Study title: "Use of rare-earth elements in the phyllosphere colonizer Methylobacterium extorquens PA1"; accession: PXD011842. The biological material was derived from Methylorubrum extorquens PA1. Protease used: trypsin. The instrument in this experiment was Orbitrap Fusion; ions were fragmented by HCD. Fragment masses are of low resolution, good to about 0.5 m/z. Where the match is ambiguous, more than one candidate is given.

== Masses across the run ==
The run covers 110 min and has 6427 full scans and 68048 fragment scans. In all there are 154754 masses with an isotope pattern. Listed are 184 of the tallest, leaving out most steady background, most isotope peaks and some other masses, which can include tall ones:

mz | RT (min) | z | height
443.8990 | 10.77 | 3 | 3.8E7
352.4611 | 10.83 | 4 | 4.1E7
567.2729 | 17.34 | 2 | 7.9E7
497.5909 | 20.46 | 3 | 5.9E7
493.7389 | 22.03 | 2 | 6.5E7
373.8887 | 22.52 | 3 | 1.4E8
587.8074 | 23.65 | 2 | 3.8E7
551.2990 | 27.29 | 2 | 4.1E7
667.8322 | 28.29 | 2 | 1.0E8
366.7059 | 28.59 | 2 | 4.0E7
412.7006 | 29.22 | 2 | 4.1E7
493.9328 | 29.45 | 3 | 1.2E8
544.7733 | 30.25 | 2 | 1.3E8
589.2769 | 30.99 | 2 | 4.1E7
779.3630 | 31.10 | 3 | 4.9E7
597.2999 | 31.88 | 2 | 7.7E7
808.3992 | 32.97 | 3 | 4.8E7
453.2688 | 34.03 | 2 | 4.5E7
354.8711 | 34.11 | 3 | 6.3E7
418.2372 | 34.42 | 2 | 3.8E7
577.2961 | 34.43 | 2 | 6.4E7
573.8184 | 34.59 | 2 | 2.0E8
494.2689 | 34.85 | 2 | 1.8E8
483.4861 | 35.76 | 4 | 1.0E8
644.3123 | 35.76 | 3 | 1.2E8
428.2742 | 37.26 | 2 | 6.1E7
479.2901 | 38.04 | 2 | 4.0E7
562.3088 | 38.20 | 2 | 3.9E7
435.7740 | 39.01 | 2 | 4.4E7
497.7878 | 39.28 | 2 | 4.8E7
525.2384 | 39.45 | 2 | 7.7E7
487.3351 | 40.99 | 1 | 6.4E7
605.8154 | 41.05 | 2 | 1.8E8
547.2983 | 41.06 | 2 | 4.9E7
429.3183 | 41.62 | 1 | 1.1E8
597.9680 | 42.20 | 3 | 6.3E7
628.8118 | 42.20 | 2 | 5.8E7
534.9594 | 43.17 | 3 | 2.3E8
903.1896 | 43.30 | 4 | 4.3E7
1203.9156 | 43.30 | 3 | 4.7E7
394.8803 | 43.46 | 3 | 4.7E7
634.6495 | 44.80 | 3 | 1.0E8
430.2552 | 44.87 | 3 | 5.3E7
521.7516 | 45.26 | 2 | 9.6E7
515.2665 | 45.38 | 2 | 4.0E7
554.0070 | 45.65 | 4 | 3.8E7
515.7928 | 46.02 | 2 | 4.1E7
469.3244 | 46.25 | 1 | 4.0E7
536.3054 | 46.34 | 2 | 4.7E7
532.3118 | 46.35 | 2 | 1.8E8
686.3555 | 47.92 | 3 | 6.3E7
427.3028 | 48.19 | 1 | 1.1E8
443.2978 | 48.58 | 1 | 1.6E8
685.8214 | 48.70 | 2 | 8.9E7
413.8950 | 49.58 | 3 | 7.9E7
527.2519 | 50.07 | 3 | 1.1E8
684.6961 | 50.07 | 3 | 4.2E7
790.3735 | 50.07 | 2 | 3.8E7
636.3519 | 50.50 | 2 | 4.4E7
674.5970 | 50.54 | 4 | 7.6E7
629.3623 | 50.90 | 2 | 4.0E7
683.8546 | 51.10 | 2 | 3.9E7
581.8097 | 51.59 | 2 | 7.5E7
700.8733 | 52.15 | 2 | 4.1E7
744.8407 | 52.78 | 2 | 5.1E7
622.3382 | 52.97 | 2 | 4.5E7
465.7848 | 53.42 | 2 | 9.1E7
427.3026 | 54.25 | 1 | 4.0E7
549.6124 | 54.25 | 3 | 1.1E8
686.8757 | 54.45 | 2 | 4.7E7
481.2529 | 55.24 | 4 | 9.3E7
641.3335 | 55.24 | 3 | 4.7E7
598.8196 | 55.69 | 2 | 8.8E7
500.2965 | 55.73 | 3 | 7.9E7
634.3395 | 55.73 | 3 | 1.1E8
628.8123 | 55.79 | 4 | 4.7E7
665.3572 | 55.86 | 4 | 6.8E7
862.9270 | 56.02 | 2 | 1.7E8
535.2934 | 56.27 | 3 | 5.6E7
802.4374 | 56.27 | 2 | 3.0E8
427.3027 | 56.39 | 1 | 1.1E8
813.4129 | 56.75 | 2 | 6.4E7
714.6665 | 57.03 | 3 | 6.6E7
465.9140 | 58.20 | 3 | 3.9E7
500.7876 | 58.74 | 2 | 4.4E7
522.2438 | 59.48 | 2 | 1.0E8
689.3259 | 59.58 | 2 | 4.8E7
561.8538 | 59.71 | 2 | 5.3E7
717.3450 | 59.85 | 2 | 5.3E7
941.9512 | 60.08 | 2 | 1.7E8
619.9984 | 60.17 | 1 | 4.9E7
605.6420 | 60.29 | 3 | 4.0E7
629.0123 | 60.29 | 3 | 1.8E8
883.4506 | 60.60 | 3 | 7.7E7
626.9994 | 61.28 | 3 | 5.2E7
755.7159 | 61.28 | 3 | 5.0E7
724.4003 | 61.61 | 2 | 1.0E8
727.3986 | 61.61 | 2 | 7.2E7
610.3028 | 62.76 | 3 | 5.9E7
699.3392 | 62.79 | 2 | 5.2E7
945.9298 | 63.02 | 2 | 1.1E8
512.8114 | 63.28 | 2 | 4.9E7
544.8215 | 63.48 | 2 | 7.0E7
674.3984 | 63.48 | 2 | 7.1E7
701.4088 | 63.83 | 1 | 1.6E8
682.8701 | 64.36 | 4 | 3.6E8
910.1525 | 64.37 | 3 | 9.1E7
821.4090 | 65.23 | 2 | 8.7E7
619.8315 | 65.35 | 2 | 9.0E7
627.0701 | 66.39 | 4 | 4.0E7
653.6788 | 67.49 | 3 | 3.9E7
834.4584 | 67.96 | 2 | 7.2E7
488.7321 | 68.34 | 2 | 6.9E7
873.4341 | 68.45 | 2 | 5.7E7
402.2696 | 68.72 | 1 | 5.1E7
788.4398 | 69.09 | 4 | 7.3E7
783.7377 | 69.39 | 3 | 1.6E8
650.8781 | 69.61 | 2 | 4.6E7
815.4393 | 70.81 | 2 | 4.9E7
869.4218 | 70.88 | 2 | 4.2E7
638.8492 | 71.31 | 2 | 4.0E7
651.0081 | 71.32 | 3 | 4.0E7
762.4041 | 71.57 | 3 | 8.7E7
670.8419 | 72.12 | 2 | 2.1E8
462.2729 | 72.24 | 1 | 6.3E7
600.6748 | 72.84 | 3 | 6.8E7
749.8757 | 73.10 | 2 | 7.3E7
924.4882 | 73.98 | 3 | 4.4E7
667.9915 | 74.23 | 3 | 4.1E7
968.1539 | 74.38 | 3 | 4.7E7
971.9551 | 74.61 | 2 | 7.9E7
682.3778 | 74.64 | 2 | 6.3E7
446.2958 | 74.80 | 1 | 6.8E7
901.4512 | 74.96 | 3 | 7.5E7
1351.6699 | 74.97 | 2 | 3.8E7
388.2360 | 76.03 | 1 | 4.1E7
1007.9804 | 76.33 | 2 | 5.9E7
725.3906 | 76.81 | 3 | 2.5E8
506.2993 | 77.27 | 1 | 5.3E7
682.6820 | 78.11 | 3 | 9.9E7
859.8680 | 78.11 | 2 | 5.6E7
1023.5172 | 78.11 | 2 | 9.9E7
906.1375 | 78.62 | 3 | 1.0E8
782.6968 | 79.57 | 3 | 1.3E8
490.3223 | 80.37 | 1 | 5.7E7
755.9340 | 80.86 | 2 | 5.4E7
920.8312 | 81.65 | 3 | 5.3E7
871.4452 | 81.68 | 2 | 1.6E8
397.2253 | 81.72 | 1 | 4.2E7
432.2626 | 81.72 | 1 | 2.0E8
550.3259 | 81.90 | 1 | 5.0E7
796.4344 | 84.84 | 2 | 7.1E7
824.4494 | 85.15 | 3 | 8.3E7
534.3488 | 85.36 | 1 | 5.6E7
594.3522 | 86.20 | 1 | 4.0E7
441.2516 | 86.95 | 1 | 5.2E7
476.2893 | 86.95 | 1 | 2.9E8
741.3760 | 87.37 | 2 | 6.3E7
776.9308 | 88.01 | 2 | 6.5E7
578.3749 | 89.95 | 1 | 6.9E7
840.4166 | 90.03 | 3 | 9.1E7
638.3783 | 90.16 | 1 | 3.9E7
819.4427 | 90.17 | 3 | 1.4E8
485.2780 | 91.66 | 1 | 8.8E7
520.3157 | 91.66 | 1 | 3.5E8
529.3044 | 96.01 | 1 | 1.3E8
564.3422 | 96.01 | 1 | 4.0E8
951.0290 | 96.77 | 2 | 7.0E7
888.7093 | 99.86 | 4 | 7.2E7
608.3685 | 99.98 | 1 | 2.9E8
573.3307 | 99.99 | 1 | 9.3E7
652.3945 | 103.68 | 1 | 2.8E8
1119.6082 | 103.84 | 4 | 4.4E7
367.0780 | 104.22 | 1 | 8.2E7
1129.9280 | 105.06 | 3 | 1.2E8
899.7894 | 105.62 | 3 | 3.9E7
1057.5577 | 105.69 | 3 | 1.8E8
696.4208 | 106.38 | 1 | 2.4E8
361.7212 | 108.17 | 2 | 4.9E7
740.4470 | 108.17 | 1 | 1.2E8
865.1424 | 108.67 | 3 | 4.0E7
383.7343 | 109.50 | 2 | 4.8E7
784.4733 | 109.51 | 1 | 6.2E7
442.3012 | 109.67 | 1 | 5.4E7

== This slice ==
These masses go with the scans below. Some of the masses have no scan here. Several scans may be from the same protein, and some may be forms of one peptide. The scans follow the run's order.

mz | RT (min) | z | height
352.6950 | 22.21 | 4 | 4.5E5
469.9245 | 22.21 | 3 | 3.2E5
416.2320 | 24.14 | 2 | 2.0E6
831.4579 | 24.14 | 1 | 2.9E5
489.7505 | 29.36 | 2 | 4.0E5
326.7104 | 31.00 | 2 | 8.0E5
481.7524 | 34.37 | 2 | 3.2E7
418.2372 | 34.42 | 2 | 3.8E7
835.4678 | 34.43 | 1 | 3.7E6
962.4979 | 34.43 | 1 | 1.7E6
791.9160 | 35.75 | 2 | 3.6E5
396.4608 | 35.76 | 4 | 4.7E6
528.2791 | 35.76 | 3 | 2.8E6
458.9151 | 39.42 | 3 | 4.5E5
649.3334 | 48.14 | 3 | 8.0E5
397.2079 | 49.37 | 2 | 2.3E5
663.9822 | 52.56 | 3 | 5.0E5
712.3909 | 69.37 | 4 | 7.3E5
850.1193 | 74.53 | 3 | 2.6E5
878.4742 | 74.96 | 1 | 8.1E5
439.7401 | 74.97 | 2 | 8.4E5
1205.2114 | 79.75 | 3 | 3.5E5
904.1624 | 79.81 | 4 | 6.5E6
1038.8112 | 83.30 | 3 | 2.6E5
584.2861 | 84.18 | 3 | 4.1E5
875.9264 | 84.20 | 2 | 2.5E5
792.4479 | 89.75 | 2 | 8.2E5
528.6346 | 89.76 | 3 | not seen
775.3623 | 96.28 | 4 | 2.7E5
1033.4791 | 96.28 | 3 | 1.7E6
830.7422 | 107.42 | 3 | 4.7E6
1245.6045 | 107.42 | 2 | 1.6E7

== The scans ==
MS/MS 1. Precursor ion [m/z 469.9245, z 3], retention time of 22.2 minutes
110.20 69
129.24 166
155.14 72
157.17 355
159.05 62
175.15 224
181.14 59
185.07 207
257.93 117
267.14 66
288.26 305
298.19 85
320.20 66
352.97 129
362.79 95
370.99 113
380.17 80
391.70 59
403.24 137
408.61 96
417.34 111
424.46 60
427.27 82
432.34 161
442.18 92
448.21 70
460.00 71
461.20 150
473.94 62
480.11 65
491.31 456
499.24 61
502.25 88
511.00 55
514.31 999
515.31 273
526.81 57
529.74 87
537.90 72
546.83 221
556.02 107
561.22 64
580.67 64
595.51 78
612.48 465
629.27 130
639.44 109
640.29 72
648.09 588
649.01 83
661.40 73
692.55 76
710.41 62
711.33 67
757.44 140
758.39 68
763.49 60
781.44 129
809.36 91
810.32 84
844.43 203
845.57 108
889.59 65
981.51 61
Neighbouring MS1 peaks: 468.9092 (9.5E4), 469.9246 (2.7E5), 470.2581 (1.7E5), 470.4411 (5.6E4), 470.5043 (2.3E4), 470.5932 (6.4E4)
Annotated peaks: 175.15 y1, 288.26 y2, 417.34 y3, 514.31 y4, 257.93 y4++, 629.27 y5, 757.44 y6, 844.43 y7, 981.51 y8, 491.31 y8++, 556.02 y9++, 612.48 y10++, 408.61 y10+++, 648.09 y11++, 432.34 y11+++, 185.07 b2, 298.19 b3, 427.27 b4, 546.83 y9-H2O++, 157.17 a2 or y1-H2O, 370.99 y9+++ or y6-NH3++, 110.20 Imm-H, 515.31 y4 isotope, 758.39 y6 isotope, 845.57 y7 isotope
ID: IALEHSKDPEIR
Conf.: 99%
Protein: DUF305 domain-containing protein (BK022_02260, A0A1S1P9T7, Methylorubrum extorquens)

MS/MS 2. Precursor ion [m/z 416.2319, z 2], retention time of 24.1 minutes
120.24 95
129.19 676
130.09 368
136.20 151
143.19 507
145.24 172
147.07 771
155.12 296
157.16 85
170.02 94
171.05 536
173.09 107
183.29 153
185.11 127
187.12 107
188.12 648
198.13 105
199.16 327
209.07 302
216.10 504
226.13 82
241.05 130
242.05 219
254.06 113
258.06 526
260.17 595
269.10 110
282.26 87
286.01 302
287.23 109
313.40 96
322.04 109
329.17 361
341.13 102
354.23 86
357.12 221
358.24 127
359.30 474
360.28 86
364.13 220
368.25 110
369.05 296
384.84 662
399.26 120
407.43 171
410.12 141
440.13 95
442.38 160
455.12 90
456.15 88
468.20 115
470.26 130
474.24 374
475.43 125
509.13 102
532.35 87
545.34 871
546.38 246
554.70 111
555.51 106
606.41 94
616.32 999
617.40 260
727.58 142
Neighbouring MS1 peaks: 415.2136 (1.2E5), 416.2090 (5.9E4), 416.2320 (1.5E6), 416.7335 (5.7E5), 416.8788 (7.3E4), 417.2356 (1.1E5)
Annotated peaks: 147.07 y1, 260.17 y2, 474.24 y4, 545.34 y5, 616.32 y6, 216.10 b2, 198.13 b2-H2O, 269.10 b3-H2O, 455.12 b5-H2O, 188.12 a2, 341.13 b4-NH3 or y3-H2O, 359.30 y3 or y7++, 407.43 precursor-H2O++, 475.43 y4 isotope, 546.38 y5 isotope, 617.40 y6 isotope
ID: NTAADVLK
Conf.: 99%
Protein: Glutamine synthetase (glnA, A0A1S1P5A7, Methylorubrum extorquens)

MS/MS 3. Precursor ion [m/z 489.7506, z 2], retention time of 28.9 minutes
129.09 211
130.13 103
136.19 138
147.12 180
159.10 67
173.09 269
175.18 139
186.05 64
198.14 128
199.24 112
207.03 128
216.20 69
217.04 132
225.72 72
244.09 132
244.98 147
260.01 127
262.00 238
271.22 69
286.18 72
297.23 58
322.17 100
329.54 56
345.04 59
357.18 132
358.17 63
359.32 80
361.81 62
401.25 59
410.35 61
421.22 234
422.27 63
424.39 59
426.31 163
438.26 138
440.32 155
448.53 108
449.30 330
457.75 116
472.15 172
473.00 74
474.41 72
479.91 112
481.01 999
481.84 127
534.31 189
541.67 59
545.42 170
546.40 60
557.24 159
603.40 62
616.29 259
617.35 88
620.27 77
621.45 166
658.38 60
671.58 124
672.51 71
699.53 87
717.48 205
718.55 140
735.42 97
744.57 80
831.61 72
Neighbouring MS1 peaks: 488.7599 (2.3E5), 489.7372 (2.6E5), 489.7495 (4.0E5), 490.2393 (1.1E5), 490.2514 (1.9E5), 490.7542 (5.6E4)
Relative to scan 2, this peptide measures about 147.04 Da heavier. Shared peaks include scan 2's y1, y2, y4, y5 and y6.
Annotated peaks: 147.12 y1, 260.01 y2, 359.32 y3, 474.41 y4, 545.42 y5, 616.29 y6, 717.48 y7, 831.61 y8, 262.00 b2, 620.27 b6, 129.09 y1-H2O, 244.09 b2-H2O, 244.98 b2-NH3, 345.04 b3-H2O, 481.01 precursor-H2O++, 546.40 y5 isotope, 617.35 y6 isotope
ID: M[+15.9949]NTAADVLK
Conf.: 99%
Protein: Glutamine synthetase (glnA, A0A1S1P5A7, Methylorubrum extorquens)

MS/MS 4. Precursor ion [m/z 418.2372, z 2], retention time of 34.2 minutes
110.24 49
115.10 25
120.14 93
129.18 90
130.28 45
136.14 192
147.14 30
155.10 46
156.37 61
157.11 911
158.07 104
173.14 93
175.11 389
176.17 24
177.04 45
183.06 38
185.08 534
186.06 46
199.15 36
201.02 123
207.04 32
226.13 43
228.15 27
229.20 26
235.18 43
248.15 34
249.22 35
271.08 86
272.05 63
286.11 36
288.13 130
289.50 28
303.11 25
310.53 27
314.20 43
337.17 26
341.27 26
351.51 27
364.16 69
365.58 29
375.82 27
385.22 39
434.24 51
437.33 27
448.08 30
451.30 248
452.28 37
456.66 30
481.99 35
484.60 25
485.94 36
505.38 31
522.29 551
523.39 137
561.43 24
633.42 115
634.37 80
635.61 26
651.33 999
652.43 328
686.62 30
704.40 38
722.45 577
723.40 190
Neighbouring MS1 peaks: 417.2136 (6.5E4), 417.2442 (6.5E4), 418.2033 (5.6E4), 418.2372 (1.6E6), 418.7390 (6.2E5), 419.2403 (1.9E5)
Annotated peaks: 175.11 y1, 288.13 y2, 451.30 y3, 522.29 y4, 651.33 y5, 722.45 y6, 185.08 b2, 314.20 b3, 385.22 b4, 271.08 y2-NH3, 434.24 y3-NH3, 704.40 y6-H2O, 286.11 a3, 157.11 a2 or y1-H2O, 633.42 y5-H2O or a6, 136.14 Imm-Y, 452.28 y3 isotope, 523.39 y4 isotope, 652.43 y5 isotope, 723.40 y6 isotope
ID: LAEAYLR
Conf.: 99%
Protein: Glutamine synthetase (glnA, A0A1S1P5A7, Methylorubrum extorquens)

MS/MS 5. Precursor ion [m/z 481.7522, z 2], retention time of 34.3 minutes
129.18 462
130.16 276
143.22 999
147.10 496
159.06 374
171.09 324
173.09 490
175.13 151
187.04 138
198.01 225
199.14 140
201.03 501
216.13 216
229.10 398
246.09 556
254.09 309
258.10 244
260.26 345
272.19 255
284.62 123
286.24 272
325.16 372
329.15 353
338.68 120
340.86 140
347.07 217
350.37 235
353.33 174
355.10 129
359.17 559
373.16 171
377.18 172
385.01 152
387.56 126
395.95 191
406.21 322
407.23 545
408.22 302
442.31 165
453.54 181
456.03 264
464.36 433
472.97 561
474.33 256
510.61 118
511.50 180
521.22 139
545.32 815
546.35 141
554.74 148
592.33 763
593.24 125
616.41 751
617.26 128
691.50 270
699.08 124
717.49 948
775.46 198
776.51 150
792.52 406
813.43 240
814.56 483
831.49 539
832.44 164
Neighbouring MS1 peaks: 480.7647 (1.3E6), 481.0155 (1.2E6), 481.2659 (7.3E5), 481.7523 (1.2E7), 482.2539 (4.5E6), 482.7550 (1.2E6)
Compared with scan 3, the neutral mass is about 16.00 Da lighter. Recurring here: scan 3's y1, y2, y4, y5, y6, y7 and y8. Shifted by that mass: that scan's b2 to 246.09.
Annotated peaks: 147.10 y1, 260.26 y2, 474.33 y4, 545.32 y5, 616.41 y6, 717.49 y7, 831.49 y8, 246.09 b2, 347.07 b3, 129.18 y1-H2O, 813.43 y8-H2O, 229.10 b2-NH3, 329.15 b3-H2O, 359.17 y3 or y7++, 472.97 precursor-H2O++, 546.35 y5 isotope, 617.26 y6 isotope, 832.44 y8 isotope
ID: MNTAADVLK
Conf.: 99%
Protein: Glutamine synthetase (glnA, A0A1S1P5A7, Methylorubrum extorquens)

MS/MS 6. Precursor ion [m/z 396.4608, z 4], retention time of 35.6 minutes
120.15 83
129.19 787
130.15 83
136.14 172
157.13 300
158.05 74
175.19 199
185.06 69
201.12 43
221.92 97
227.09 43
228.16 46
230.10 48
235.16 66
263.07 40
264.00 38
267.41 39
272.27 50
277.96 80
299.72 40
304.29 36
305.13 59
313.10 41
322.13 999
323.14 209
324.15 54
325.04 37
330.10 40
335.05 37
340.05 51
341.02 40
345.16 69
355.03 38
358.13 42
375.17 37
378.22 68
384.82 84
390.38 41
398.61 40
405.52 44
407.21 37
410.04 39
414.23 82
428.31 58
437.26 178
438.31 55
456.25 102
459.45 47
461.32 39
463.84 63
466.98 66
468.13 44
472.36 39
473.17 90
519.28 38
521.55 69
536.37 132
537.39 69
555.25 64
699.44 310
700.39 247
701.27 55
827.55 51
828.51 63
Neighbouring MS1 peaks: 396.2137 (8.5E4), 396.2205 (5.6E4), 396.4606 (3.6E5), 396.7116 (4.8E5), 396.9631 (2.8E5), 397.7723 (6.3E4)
Annotated peaks: 175.19 y1, 322.13 y2, 437.26 y3, 536.37 y4, 699.44 y5, 827.55 y6, 414.23 y6++, 463.84 y7++, 428.31 b4, 519.28 y4-NH3, 120.15 Imm-F, 136.14 Imm-Y, 438.31 y3 isotope
ID: AIKDNDVKYVDFR
Conf.: 99%
Protein: Glutamine synthetase (glnA, A0A1S1P5A7, Methylorubrum extorquens)

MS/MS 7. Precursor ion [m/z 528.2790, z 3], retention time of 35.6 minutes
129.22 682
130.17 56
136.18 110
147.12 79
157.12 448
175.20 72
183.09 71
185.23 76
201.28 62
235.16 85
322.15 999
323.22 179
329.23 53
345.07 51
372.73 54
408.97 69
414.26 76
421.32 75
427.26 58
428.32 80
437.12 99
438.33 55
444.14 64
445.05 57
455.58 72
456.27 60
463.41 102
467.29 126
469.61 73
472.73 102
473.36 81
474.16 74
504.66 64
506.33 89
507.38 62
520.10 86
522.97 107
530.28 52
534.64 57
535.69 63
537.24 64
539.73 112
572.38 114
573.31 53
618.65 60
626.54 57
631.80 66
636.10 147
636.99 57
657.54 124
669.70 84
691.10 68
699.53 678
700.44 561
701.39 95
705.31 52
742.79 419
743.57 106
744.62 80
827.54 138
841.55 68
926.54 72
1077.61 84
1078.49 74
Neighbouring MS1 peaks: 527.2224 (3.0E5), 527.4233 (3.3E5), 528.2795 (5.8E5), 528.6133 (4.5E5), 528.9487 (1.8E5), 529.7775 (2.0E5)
Same neutral mass as scan 6, in a different charge state and at about the same time. The peaks in common include scan 6's b4, y1, y2, y3, y5, y6 and y6++.
Annotated peaks: 175.20 y1, 322.15 y2, 437.12 y3, 699.53 y5, 827.54 y6, 414.26 y6++, 926.54 y7, 636.10 y10++, 467.29 y11+++, 185.23 b2, 428.32 b4, 657.54 b6, 329.23 b6++, 136.18 Imm-Y
ID: AIKDNDVKYVDFR
Conf.: 99%
Protein: Glutamine synthetase (glnA, A0A1S1P5A7, Methylorubrum extorquens)

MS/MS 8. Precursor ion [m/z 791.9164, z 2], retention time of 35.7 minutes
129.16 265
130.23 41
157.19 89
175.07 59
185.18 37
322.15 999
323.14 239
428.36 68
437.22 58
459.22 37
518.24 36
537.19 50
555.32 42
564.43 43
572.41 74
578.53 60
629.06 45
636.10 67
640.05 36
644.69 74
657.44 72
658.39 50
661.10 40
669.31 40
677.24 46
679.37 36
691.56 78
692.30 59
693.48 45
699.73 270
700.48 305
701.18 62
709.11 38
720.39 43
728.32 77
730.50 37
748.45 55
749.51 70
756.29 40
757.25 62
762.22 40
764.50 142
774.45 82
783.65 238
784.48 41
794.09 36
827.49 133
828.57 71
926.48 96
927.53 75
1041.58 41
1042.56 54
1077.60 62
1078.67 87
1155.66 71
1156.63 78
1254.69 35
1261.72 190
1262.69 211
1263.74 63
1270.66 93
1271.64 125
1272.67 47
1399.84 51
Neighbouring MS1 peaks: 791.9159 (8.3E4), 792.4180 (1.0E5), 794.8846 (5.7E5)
Same neutral mass as scan 7, in a different charge state and at about the same time. The peaks in common include that scan's b2, b4, b6, y1, y2, y3, y6 and y7.
Annotated peaks: 175.07 y1, 322.15 y2, 437.22 y3, 827.49 y6, 926.48 y7, 1041.58 y8, 1155.66 y9, 578.53 y9++, 1270.66 y10, 699.73 y11++, 185.18 b2, 428.36 b4, 657.44 b6, 1261.72 b11, 518.24 y4-H2O, 157.19 a2 or y1-H2O, 828.57 y6 isotope
ID: AIKDNDVKYVDFR
Conf.: 99%
Protein: Glutamine synthetase (glnA, A0A1S1P5A7, Methylorubrum extorquens)

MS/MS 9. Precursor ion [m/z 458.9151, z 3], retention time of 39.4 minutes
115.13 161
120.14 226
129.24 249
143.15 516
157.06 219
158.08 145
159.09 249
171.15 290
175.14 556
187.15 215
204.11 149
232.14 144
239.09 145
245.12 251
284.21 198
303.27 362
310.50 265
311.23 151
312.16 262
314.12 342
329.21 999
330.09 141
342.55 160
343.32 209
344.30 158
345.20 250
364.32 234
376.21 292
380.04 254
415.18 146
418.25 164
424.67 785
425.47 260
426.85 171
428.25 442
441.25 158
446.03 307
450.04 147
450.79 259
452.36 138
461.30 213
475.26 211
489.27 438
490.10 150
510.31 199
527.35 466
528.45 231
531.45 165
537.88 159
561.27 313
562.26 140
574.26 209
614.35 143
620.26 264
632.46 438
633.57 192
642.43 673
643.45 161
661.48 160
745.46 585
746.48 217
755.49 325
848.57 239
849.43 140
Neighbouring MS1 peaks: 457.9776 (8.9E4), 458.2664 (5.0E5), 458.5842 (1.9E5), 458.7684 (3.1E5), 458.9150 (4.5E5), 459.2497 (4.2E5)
Annotated peaks: 175.14 y1, 232.14 y2, 329.21 y3, 428.25 y4, 527.35 y5, 642.43 y6, 755.49 y7, 239.09 b2, 120.14 b2++, 376.21 b3, 489.27 b4, 620.26 b5, 424.67 b7++, 312.16 y3-NH3, 510.31 y5-NH3, 461.30 a4, 245.12 b4++ or b6+++, 490.10 b4 isotope, 643.45 y6 isotope
ID: HTHIMLDVVPGR
Conf.: 99%
Protein: Acetaldehyde dehydrogenase (BK022_09705, A0A1S1P837, Methylorubrum extorquens)

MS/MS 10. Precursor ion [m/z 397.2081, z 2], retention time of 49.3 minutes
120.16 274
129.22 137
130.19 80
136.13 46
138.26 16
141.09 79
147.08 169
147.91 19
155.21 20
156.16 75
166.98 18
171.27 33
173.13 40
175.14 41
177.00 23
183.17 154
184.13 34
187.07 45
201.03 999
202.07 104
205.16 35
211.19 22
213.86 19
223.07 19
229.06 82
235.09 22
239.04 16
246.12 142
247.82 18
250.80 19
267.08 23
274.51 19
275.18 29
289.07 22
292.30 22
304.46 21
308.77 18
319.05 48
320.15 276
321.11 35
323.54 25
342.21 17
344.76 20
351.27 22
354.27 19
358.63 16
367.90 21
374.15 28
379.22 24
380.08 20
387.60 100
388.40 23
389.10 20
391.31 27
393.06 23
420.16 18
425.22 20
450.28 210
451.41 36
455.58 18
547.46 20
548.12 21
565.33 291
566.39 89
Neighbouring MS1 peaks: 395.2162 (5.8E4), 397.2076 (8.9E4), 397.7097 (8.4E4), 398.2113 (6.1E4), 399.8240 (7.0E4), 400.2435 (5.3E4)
Annotated peaks: 147.08 y1, 246.12 y2, 450.28 y4, 565.33 y5, 229.06 b2, 548.12 b5, 201.03 a2, 120.16 Imm-F, 451.41 y4 isotope, 566.39 y5 isotope
ID: DLDGFVK
Conf.: 95%
Protein: Long-chain-fatty-acid--CoA ligase (BK022_19075, A0A1S1P2B6, Methylorubrum extorquens)

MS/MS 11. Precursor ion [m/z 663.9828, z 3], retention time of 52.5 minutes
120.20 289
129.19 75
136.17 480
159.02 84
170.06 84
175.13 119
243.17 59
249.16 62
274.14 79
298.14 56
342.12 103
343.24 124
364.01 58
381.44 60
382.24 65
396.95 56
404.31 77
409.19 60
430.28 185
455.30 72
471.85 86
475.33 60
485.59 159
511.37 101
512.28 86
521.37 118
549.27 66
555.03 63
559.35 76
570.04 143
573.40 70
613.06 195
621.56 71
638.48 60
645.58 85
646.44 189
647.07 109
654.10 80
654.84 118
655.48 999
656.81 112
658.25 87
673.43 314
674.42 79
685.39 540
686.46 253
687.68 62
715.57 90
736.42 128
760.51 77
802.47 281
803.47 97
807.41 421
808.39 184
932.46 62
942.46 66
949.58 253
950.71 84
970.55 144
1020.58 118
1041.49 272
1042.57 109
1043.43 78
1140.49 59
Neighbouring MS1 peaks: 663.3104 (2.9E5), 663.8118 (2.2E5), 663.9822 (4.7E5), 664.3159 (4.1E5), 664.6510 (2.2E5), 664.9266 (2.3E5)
Annotated peaks: 175.13 y1, 274.14 y2, 430.28 y4, 559.35 y5, 673.43 y6, 802.47 y7, 949.58 y8, 475.33 y8++, 1020.58 y9, 573.40 b5, 736.42 b6, 807.41 b7, 404.31 b7++, 970.55 b8, 485.59 b8++, 1041.49 b9, 521.37 b9++, 655.48 y6-H2O, 298.14 b3-NH3, 658.25 precursor-H2O+++, 120.20 Imm-F, 136.17 Imm-Y, 674.42 y6 isotope, 803.47 y7 isotope, 808.39 b7 isotope, 950.71 y8 isotope, 1042.57 b9 isotope
ID: TRGEEYAYAFENEGVVR
Conf.: 99%
Protein: Molybdopterin converting factor, subunit 1 (moaD, A0A2N9AQ85, Methylorubrum extorquens)

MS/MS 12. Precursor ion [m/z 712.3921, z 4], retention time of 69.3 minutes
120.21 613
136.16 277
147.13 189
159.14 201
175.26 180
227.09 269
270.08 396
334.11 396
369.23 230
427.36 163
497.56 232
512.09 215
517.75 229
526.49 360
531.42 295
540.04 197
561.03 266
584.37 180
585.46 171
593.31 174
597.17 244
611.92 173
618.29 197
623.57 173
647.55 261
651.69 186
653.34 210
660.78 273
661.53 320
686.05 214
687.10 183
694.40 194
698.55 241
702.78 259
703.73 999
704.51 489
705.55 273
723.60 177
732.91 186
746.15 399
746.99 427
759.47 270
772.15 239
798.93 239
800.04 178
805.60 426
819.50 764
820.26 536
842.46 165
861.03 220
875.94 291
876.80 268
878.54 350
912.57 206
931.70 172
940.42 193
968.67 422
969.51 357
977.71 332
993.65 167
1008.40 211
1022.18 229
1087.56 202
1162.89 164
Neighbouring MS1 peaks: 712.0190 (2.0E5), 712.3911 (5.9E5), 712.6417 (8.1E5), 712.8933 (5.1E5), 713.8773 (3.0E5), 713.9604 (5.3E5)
Annotated peaks: 147.13 y1, 647.55 y7, 805.60 y9, 968.67 y10, 526.49 b10++, 746.15 b15++, 819.50 b16++, 940.42 b18++, 120.21 Imm-F, 136.16 Imm-Y
ID: GLKRPSVAIEPGDVAFLQYTGGTTGIAK
Conf.: 90%
Protein: Long-chain-fatty-acid--CoA ligase (BK022_19075, A0A1S1P2B6, Methylorubrum extorquens)

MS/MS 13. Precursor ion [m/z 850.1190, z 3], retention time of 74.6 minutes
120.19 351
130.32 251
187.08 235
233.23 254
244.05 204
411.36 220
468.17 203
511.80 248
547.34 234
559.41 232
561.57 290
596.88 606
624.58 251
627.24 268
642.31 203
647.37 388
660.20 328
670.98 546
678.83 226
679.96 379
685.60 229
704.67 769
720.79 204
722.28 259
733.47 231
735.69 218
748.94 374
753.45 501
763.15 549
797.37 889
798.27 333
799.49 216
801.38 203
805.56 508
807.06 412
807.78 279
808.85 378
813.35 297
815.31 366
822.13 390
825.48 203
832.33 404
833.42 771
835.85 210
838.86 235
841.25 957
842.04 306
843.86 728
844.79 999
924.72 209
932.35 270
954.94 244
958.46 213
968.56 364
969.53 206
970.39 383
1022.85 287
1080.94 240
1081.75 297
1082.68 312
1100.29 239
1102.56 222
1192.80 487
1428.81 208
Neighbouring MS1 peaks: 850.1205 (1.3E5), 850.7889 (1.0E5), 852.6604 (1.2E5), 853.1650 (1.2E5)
Compared with scan 12, the neutral mass is about 298.20 Da lighter. The peaks in common include scan 12's y7, y9 and y10. Shifted by that mass, divided by the ion's charge: scan 12's b15++ to 596.88 (b12++ here).
Annotated peaks: 647.37 y7, 704.67 y8, 805.56 y9, 968.56 y10, 678.83 y13++, 624.58 b6, 753.45 b7, 511.80 b10++, 561.57 b11++, 1192.80 b12, 596.88 b12++, 1080.94 b21++, 120.19 Imm-F, 969.53 y10 isotope
ID: RPSVAIEPGDVAFLQYTGGTTGIAK
Conf.: 90%
Protein: Long-chain-fatty-acid--CoA ligase (BK022_19075, A0A1S1P2B6, Methylorubrum extorquens)

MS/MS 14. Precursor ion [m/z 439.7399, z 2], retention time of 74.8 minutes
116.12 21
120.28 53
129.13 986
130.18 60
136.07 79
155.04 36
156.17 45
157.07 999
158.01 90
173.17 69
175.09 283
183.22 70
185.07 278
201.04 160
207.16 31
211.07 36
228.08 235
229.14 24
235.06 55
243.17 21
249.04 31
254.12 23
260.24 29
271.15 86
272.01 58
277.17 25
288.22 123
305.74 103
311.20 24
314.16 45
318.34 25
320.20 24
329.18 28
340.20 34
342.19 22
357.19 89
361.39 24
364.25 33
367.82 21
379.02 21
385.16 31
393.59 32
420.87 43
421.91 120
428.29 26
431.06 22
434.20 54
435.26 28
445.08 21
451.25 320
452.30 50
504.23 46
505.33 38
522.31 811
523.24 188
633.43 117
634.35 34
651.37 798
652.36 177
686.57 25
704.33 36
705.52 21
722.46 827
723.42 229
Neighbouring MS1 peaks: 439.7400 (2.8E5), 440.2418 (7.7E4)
Relative to scan 4, the neutral mass is about 43.01 Da heavier. The peaks in common include scan 4's y1, y2, y3, y4, y5 and y6. Moved by the same mass: scan 4's b2 to 228.08, b3 to 357.19, b4 to 428.29.
Annotated peaks: 175.09 y1, 288.22 y2, 451.25 y3, 522.31 y4, 651.37 y5, 722.46 y6, 157.07 b1, 228.08 b2, 357.19 b3, 428.29 b4, 704.33 b6, 271.15 y2-NH3, 633.43 y5-H2O, 129.13 a1, 329.18 a3, 136.07 Imm-Y, 452.30 y3 isotope, 523.24 y4 isotope, 652.36 y5 isotope, 705.52 b6 isotope, 723.42 y6 isotope
ID: [+43.0058]-LAEAYLR
Conf.: 85%
Protein: Glutamine synthetase (glnA, A0A1S1P5A7, Methylorubrum extorquens)

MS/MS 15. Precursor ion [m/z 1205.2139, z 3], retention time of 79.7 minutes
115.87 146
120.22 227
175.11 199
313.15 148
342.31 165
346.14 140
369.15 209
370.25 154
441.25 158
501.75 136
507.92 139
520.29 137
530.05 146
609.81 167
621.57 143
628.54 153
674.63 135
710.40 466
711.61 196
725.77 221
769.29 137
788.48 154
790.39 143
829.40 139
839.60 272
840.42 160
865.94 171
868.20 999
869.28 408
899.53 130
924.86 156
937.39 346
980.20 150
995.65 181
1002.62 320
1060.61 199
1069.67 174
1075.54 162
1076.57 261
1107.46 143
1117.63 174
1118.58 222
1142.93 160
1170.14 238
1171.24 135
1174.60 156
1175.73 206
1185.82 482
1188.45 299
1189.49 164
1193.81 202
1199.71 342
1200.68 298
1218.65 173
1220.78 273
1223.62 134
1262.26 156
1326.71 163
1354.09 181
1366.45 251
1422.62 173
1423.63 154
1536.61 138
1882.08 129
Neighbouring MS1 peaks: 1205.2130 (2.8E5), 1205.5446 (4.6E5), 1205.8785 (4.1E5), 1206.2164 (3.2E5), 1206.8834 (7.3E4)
Annotated peaks: 175.11 y1, 369.15 y3, 710.40 y7, 839.60 y8, 1002.62 y9, 501.75 y9++, 1117.63 y10, 1218.65 y11, 609.81 y11++, 1422.62 y13, 868.20 y16++, 924.86 y17++, 788.48 b7, 769.29 b14++ or y14++, 980.20 b18-H2O++ or y18-H2O++, 1075.54 b10-H2O or y29+++, 1536.61 y14 or b14, 120.22 Imm-F, 840.42 y8 isotope, 1423.63 y13 isotope
ID: FGADPYHTGFQLDSTELPTNGFTDYEGGNLGHR
Conf.: 90%
Protein: Glutamine synthetase (glnA, A0A1S1P5A7, Methylorubrum extorquens)

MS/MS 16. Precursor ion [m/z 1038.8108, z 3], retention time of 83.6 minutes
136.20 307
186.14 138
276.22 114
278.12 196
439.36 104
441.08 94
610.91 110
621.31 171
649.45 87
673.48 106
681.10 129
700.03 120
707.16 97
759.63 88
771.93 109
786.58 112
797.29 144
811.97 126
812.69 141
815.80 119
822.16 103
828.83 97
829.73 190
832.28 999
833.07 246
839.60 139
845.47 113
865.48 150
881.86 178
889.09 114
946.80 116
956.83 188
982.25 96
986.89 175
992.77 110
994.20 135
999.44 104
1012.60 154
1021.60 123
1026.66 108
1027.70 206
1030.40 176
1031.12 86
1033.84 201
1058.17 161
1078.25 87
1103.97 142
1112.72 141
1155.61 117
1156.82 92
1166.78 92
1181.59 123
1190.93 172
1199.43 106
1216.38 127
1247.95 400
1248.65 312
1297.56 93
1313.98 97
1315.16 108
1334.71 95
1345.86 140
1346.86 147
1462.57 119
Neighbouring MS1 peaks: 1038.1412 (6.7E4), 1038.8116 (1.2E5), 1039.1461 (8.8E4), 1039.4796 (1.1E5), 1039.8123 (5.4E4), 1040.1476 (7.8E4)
Annotated peaks: 649.45 y6, 1166.78 y11, 828.83 y15++, 1247.95 y23++, 832.28 y23+++, 1345.86 y25++, 278.12 b3, 621.31 b6, 1216.38 b12, 881.86 b16++, 1334.71 y13-H2O, 1199.43 y22++ or b12-NH3, 1297.56 b24++ or y24++, 136.20 Imm-Y
ID: GGYFPVPPQDSAQDM[+15.9949]RGEMLAAMQSMGVK
Conf.: 55%
Also possible: GGYFPVPPQDSAQDMRGEMLAAM[+15.9949]QSMGVK (prob. 20%); GGYFPVPPQDSAQDMRGEM[+15.9949]LAAMQSMGVK (prob. 10%)
The doubt is over which residue is modified.
Protein: Glutamine synthetase (glnA, A0A1S1P5A7, Methylorubrum extorquens)

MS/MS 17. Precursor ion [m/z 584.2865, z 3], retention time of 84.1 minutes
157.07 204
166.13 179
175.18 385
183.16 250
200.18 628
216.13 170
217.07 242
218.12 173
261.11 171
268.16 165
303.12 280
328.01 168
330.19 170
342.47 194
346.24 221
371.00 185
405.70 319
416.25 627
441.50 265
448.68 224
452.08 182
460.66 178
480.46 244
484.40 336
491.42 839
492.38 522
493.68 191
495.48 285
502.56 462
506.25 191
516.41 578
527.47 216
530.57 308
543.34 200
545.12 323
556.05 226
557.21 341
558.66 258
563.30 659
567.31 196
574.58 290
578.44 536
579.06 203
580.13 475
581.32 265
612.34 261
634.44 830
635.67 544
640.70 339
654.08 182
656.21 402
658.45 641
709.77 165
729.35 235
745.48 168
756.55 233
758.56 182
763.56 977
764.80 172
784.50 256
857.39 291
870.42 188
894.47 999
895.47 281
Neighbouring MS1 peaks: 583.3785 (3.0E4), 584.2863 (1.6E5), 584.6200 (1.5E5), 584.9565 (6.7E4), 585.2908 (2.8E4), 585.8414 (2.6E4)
Annotated peaks: 175.18 y1, 303.12 y2, 563.30 y4, 634.44 y5, 763.56 y6, 894.47 y7, 200.18 b2, 545.12 b5, 658.45 b6, 729.35 b7, 857.39 b8, 157.07 y1-H2O, 745.48 y6-H2O, 183.16 b2-NH3, 416.25 y3 or b4, 578.44 precursor-H2O+++, 895.47 y7 isotope
ID: AQDTEIAQMEAFLQR
Conf.: 99%
Protein: DUF305 domain-containing protein (BK022_02260, A0A1S1P9T7, Methylorubrum extorquens)

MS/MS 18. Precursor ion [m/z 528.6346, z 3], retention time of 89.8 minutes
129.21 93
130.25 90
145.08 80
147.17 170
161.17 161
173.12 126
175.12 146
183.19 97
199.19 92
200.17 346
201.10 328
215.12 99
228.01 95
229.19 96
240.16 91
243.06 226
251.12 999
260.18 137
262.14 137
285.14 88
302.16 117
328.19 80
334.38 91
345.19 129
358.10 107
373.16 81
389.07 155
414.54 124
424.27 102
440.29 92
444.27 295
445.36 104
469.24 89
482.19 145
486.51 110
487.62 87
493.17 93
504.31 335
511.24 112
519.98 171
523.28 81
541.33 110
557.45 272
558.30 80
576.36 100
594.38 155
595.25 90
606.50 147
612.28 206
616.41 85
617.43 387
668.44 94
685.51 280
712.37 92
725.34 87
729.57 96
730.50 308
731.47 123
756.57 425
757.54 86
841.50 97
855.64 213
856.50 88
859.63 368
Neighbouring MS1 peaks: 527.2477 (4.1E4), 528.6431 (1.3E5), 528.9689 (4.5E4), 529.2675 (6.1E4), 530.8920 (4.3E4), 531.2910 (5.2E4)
Annotated peaks: 147.17 y1, 260.18 y2, 504.31 y4, 617.43 y5, 730.50 y6, 859.63 y7, 606.50 y11++, 373.16 b4, 541.33 b6, 612.28 b7, 725.34 b8, 183.19 b2-H2O, 173.12 a2, 731.47 y6 isotope
ID: VTATPAALELIDELK
Conf.: 99%
Protein: Acetaldehyde dehydrogenase (BK022_09705, A0A1S1P837, Methylorubrum extorquens)

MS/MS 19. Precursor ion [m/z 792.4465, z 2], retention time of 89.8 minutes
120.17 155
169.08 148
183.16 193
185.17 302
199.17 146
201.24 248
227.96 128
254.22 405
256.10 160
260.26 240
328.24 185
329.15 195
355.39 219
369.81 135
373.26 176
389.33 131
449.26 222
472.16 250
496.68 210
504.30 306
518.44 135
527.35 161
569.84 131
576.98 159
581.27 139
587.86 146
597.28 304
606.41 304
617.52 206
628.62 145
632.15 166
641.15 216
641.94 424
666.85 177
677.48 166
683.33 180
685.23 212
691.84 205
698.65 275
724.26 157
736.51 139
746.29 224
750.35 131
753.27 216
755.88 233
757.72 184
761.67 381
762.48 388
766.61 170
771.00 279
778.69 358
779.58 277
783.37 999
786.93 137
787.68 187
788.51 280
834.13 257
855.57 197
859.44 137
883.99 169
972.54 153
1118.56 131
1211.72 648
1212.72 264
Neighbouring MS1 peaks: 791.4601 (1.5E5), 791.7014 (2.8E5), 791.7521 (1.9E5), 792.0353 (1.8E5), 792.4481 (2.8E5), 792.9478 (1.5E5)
The same neutral mass as scan 18, in a different charge state and at about the same time. Shared peaks include that scan's b4, y2, y4, y5, y7 and y11++.
Annotated peaks: 260.26 y2, 389.33 y3, 504.30 y4, 617.52 y5, 859.44 y7, 972.54 y8, 1211.72 y11, 606.41 y11++, 201.24 b2, 373.26 b4, 183.16 b2-H2O, 254.22 b3-H2O, 783.37 precursor-H2O++, 1212.72 y11 isotope
ID: VTATPAALELIDELK
Conf.: 99%
Protein: Acetaldehyde dehydrogenase (BK022_09705, A0A1S1P837, Methylorubrum extorquens)

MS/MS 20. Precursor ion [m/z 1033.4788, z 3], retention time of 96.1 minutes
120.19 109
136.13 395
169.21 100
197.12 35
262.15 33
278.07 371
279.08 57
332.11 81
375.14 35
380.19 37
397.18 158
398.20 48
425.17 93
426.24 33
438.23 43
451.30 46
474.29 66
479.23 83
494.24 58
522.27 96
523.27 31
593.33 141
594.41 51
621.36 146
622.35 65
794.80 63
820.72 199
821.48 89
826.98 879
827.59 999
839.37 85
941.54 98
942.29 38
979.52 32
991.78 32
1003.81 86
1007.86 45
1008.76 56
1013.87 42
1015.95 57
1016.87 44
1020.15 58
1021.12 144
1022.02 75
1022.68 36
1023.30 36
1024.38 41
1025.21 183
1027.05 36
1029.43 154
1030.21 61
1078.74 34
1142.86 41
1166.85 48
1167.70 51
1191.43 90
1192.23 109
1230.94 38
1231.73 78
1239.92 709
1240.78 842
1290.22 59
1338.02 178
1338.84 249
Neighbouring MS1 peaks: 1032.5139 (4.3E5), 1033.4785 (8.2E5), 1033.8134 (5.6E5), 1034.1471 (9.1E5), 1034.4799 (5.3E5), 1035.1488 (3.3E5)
Annotated peaks: 820.72 y15++, 1021.12 y19++, 1078.74 y20++, 1142.86 y21++, 1191.43 y22++, 1239.92 y23++, 826.98 y23+++, 1338.02 y25++, 278.07 b3, 425.17 b4, 522.27 b5, 621.36 b6, 397.18 a4, 494.24 a5, 593.33 a6, 941.54 y26+++ or y17++, 120.19 Imm-F, 136.13 Imm-Y, 523.27 b5 isotope, 622.35 b6 isotope
ID: GGYFPVPPQDSAQDMRGEMLAAMQSMGVK
Conf.: 90%
Protein: Glutamine synthetase (glnA, A0A1S1P5A7, Methylorubrum extorquens)

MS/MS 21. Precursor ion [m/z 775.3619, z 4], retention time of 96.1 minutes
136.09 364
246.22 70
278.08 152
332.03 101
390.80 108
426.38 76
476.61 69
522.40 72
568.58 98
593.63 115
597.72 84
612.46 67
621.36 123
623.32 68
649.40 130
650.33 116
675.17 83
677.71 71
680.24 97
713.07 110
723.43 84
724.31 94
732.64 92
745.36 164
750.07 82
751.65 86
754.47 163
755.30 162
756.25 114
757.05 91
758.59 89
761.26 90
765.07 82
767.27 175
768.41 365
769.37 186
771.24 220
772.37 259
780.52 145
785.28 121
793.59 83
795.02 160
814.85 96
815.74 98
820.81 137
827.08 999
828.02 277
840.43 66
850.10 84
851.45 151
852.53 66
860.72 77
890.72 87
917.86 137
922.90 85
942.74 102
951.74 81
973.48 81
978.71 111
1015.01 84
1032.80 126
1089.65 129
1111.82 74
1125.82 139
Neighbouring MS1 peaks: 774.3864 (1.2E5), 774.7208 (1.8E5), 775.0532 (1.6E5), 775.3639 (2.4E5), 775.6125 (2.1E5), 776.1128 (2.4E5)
The same neutral mass as scan 20, in a different charge state and at about the same time. Shared peaks include that scan's b3, b5, b6 and y23+++.
Annotated peaks: 246.22 y2, 649.40 y6, 780.52 y7, 390.80 y7++, 851.45 y8, 426.38 y8++, 827.08 y23+++, 278.08 b3, 522.40 b5, 621.36 b6, 1032.80 b19++, 771.24 precursor-H2O++++, 136.09 Imm-Y, 852.53 y8 isotope
ID: GGYFPVPPQDSAQDMRGEMLAAMQSMGVK
Conf.: 90%
Protein: Glutamine synthetase (glnA, A0A1S1P5A7, Methylorubrum extorquens)

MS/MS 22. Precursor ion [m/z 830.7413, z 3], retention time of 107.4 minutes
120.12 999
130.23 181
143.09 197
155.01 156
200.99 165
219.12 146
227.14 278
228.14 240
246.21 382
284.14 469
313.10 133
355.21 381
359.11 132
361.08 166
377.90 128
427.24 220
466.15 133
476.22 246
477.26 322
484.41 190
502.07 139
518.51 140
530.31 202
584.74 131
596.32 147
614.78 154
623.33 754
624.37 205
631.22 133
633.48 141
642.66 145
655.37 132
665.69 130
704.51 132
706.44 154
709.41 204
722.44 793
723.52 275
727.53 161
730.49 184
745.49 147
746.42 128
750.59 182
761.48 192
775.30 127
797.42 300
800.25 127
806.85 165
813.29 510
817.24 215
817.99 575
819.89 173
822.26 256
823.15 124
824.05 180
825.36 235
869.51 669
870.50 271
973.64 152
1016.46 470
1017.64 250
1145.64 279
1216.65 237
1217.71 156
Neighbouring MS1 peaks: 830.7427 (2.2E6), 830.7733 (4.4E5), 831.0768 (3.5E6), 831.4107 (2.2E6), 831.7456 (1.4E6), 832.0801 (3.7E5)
Annotated peaks: 246.21 y2, 476.22 y4, 623.33 y5, 722.44 y6, 869.51 y7, 1016.46 y8, 1216.65 y10, 750.59 y13++, 800.25 y14++, 359.11 b4, 745.49 b8, 973.64 b10-H2O, 1145.64 y9 or b12, 120.12 Imm-F, 624.37 y5 isotope, 723.52 y6 isotope, 870.50 y7 isotope, 1017.64 y8 isotope, 1217.71 y10 isotope
ID: STGIGDTIFVGPEAEFFVFDDVK
Conf.: 99%
Protein: Glutamine synthetase (glnA, A0A1S1P5A7, Methylorubrum extorquens)

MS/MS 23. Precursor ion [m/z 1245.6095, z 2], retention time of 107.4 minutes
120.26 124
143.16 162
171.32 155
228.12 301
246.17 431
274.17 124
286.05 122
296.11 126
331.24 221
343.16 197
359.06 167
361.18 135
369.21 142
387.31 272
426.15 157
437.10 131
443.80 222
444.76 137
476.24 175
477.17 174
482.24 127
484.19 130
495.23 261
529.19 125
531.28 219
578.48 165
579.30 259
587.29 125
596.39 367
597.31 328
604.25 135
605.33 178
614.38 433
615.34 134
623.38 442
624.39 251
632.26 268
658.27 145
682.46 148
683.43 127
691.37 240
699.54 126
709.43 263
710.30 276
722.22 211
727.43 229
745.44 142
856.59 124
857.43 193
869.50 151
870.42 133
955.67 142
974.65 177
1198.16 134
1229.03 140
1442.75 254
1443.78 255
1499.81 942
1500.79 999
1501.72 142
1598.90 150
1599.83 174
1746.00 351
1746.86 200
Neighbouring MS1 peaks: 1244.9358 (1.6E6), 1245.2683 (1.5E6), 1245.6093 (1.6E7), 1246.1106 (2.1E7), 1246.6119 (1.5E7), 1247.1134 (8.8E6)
Same neutral mass as scan 22, in a different charge state and at about the same time. Shared peaks include scan 22's b8, y4, y5 and y7.
Annotated peaks: 361.18 y3, 476.24 y4, 623.38 y5, 869.50 y7, 1442.75 y12, 1499.81 y13, 1598.90 y14, 1746.00 y15, 531.28 b6, 632.26 b7, 745.44 b8, 343.16 y3-H2O, 605.33 y5-H2O, 228.12 b3-H2O, 614.38 b7-H2O, 727.43 b8-H2O, 331.24 a4, 246.17 b3 or y2, 120.26 Imm-F, 615.34 b7-H2O isotope, 1443.78 y12 isotope, 1500.79 y13 isotope, 1599.83 y14 isotope, 1746.86 y15 isotope
ID: STGIGDTIFVGPEAEFFVFDDVK
Conf.: 99%
Protein: Glutamine synthetase (glnA, A0A1S1P5A7, Methylorubrum extorquens)

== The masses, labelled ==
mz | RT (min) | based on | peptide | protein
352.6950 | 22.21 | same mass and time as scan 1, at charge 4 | IALEHSKDPEIR | DUF305 domain-containing protein (A0A1S1P9T7)
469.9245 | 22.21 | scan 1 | IALEHSKDPEIR | DUF305 domain-containing protein (A0A1S1P9T7)
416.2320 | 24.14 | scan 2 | NTAADVLK | glnA
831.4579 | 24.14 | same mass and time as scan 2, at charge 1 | NTAADVLK | glnA
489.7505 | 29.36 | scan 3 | M[+15.9949]NTAADVLK | glnA
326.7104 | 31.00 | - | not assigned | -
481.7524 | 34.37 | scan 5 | MNTAADVLK | glnA
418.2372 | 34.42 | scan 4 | LAEAYLR | glnA
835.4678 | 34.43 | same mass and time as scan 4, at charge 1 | LAEAYLR | glnA
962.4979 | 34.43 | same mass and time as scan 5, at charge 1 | MNTAADVLK | glnA
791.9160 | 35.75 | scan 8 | AIKDNDVKYVDFR | glnA
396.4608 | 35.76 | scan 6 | AIKDNDVKYVDFR | glnA
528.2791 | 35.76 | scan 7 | AIKDNDVKYVDFR | glnA
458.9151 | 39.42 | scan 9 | HTHIMLDVVPGR | Acetaldehyde dehydrogenase (A0A1S1P837)
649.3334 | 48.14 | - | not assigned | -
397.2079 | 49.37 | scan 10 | DLDGFVK | Long-chain-fatty-acid--CoA ligase (A0A1S1P2B6)
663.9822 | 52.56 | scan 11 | TRGEEYAYAFENEGVVR | moaD
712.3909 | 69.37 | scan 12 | GLKRPSVAIEPGDVAFLQYTGGTTGIAK | Long-chain-fatty-acid--CoA ligase (A0A1S1P2B6)
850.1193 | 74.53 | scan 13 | RPSVAIEPGDVAFLQYTGGTTGIAK | Long-chain-fatty-acid--CoA ligase (A0A1S1P2B6)
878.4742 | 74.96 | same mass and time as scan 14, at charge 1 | [+43.0058]-LAEAYLR | glnA
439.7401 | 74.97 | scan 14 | [+43.0058]-LAEAYLR | glnA
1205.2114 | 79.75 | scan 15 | FGADPYHTGFQLDSTELPTNGFTDYEGGNLGHR | glnA
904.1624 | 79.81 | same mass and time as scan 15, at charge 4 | FGADPYHTGFQLDSTELPTNGFTDYEGGNLGHR | glnA
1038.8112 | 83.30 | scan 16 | GGYFPVPPQDSAQDM[+15.9949]RGEMLAAMQSMGVK (site uncertain) | glnA
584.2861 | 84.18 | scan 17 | AQDTEIAQMEAFLQR | DUF305 domain-containing protein (A0A1S1P9T7)
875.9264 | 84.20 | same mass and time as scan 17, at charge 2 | AQDTEIAQMEAFLQR | DUF305 domain-containing protein (A0A1S1P9T7)
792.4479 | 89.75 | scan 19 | VTATPAALELIDELK | Acetaldehyde dehydrogenase (A0A1S1P837)
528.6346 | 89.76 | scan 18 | VTATPAALELIDELK | Acetaldehyde dehydrogenase (A0A1S1P837)
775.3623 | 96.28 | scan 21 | GGYFPVPPQDSAQDMRGEMLAAMQSMGVK | glnA
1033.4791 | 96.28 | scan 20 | GGYFPVPPQDSAQDMRGEMLAAMQSMGVK | glnA
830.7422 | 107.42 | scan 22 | STGIGDTIFVGPEAEFFVFDDVK | glnA
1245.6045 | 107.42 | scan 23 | STGIGDTIFVGPEAEFFVFDDVK | glnA

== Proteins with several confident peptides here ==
- Scans 1 and 17: 2 peptides of DUF305 domain-containing protein (BK022_02260, A0A1S1P9T7, Methylorubrum extorquens). These scans cover residues 87-98 and 107-121 of its 128 residues.
- Scans 2, 3, 4, 5, 6, 7, 8, 14, 15, 16, 20, 21, 22 and 23: 7 peptides of Glutamine synthetase (glnA, A0A1S1P5A7, Methylorubrum extorquens). These scans cover residues 1-22, 112-174 and 179-207 of its 469 residues.
- Scans 9, 18 and 19: 2 peptides of Acetaldehyde dehydrogenase (BK022_09705, A0A1S1P837, Methylorubrum extorquens). These scans cover residues 29-43 and 100-111 of its 146 residues.
- Scans 10, 12 and 13: 3 peptides of Long-chain-fatty-acid--CoA ligase (BK022_19075, A0A1S1P2B6, Methylorubrum extorquens). These scans cover residues 214-241 and 307-313 of its 578 residues.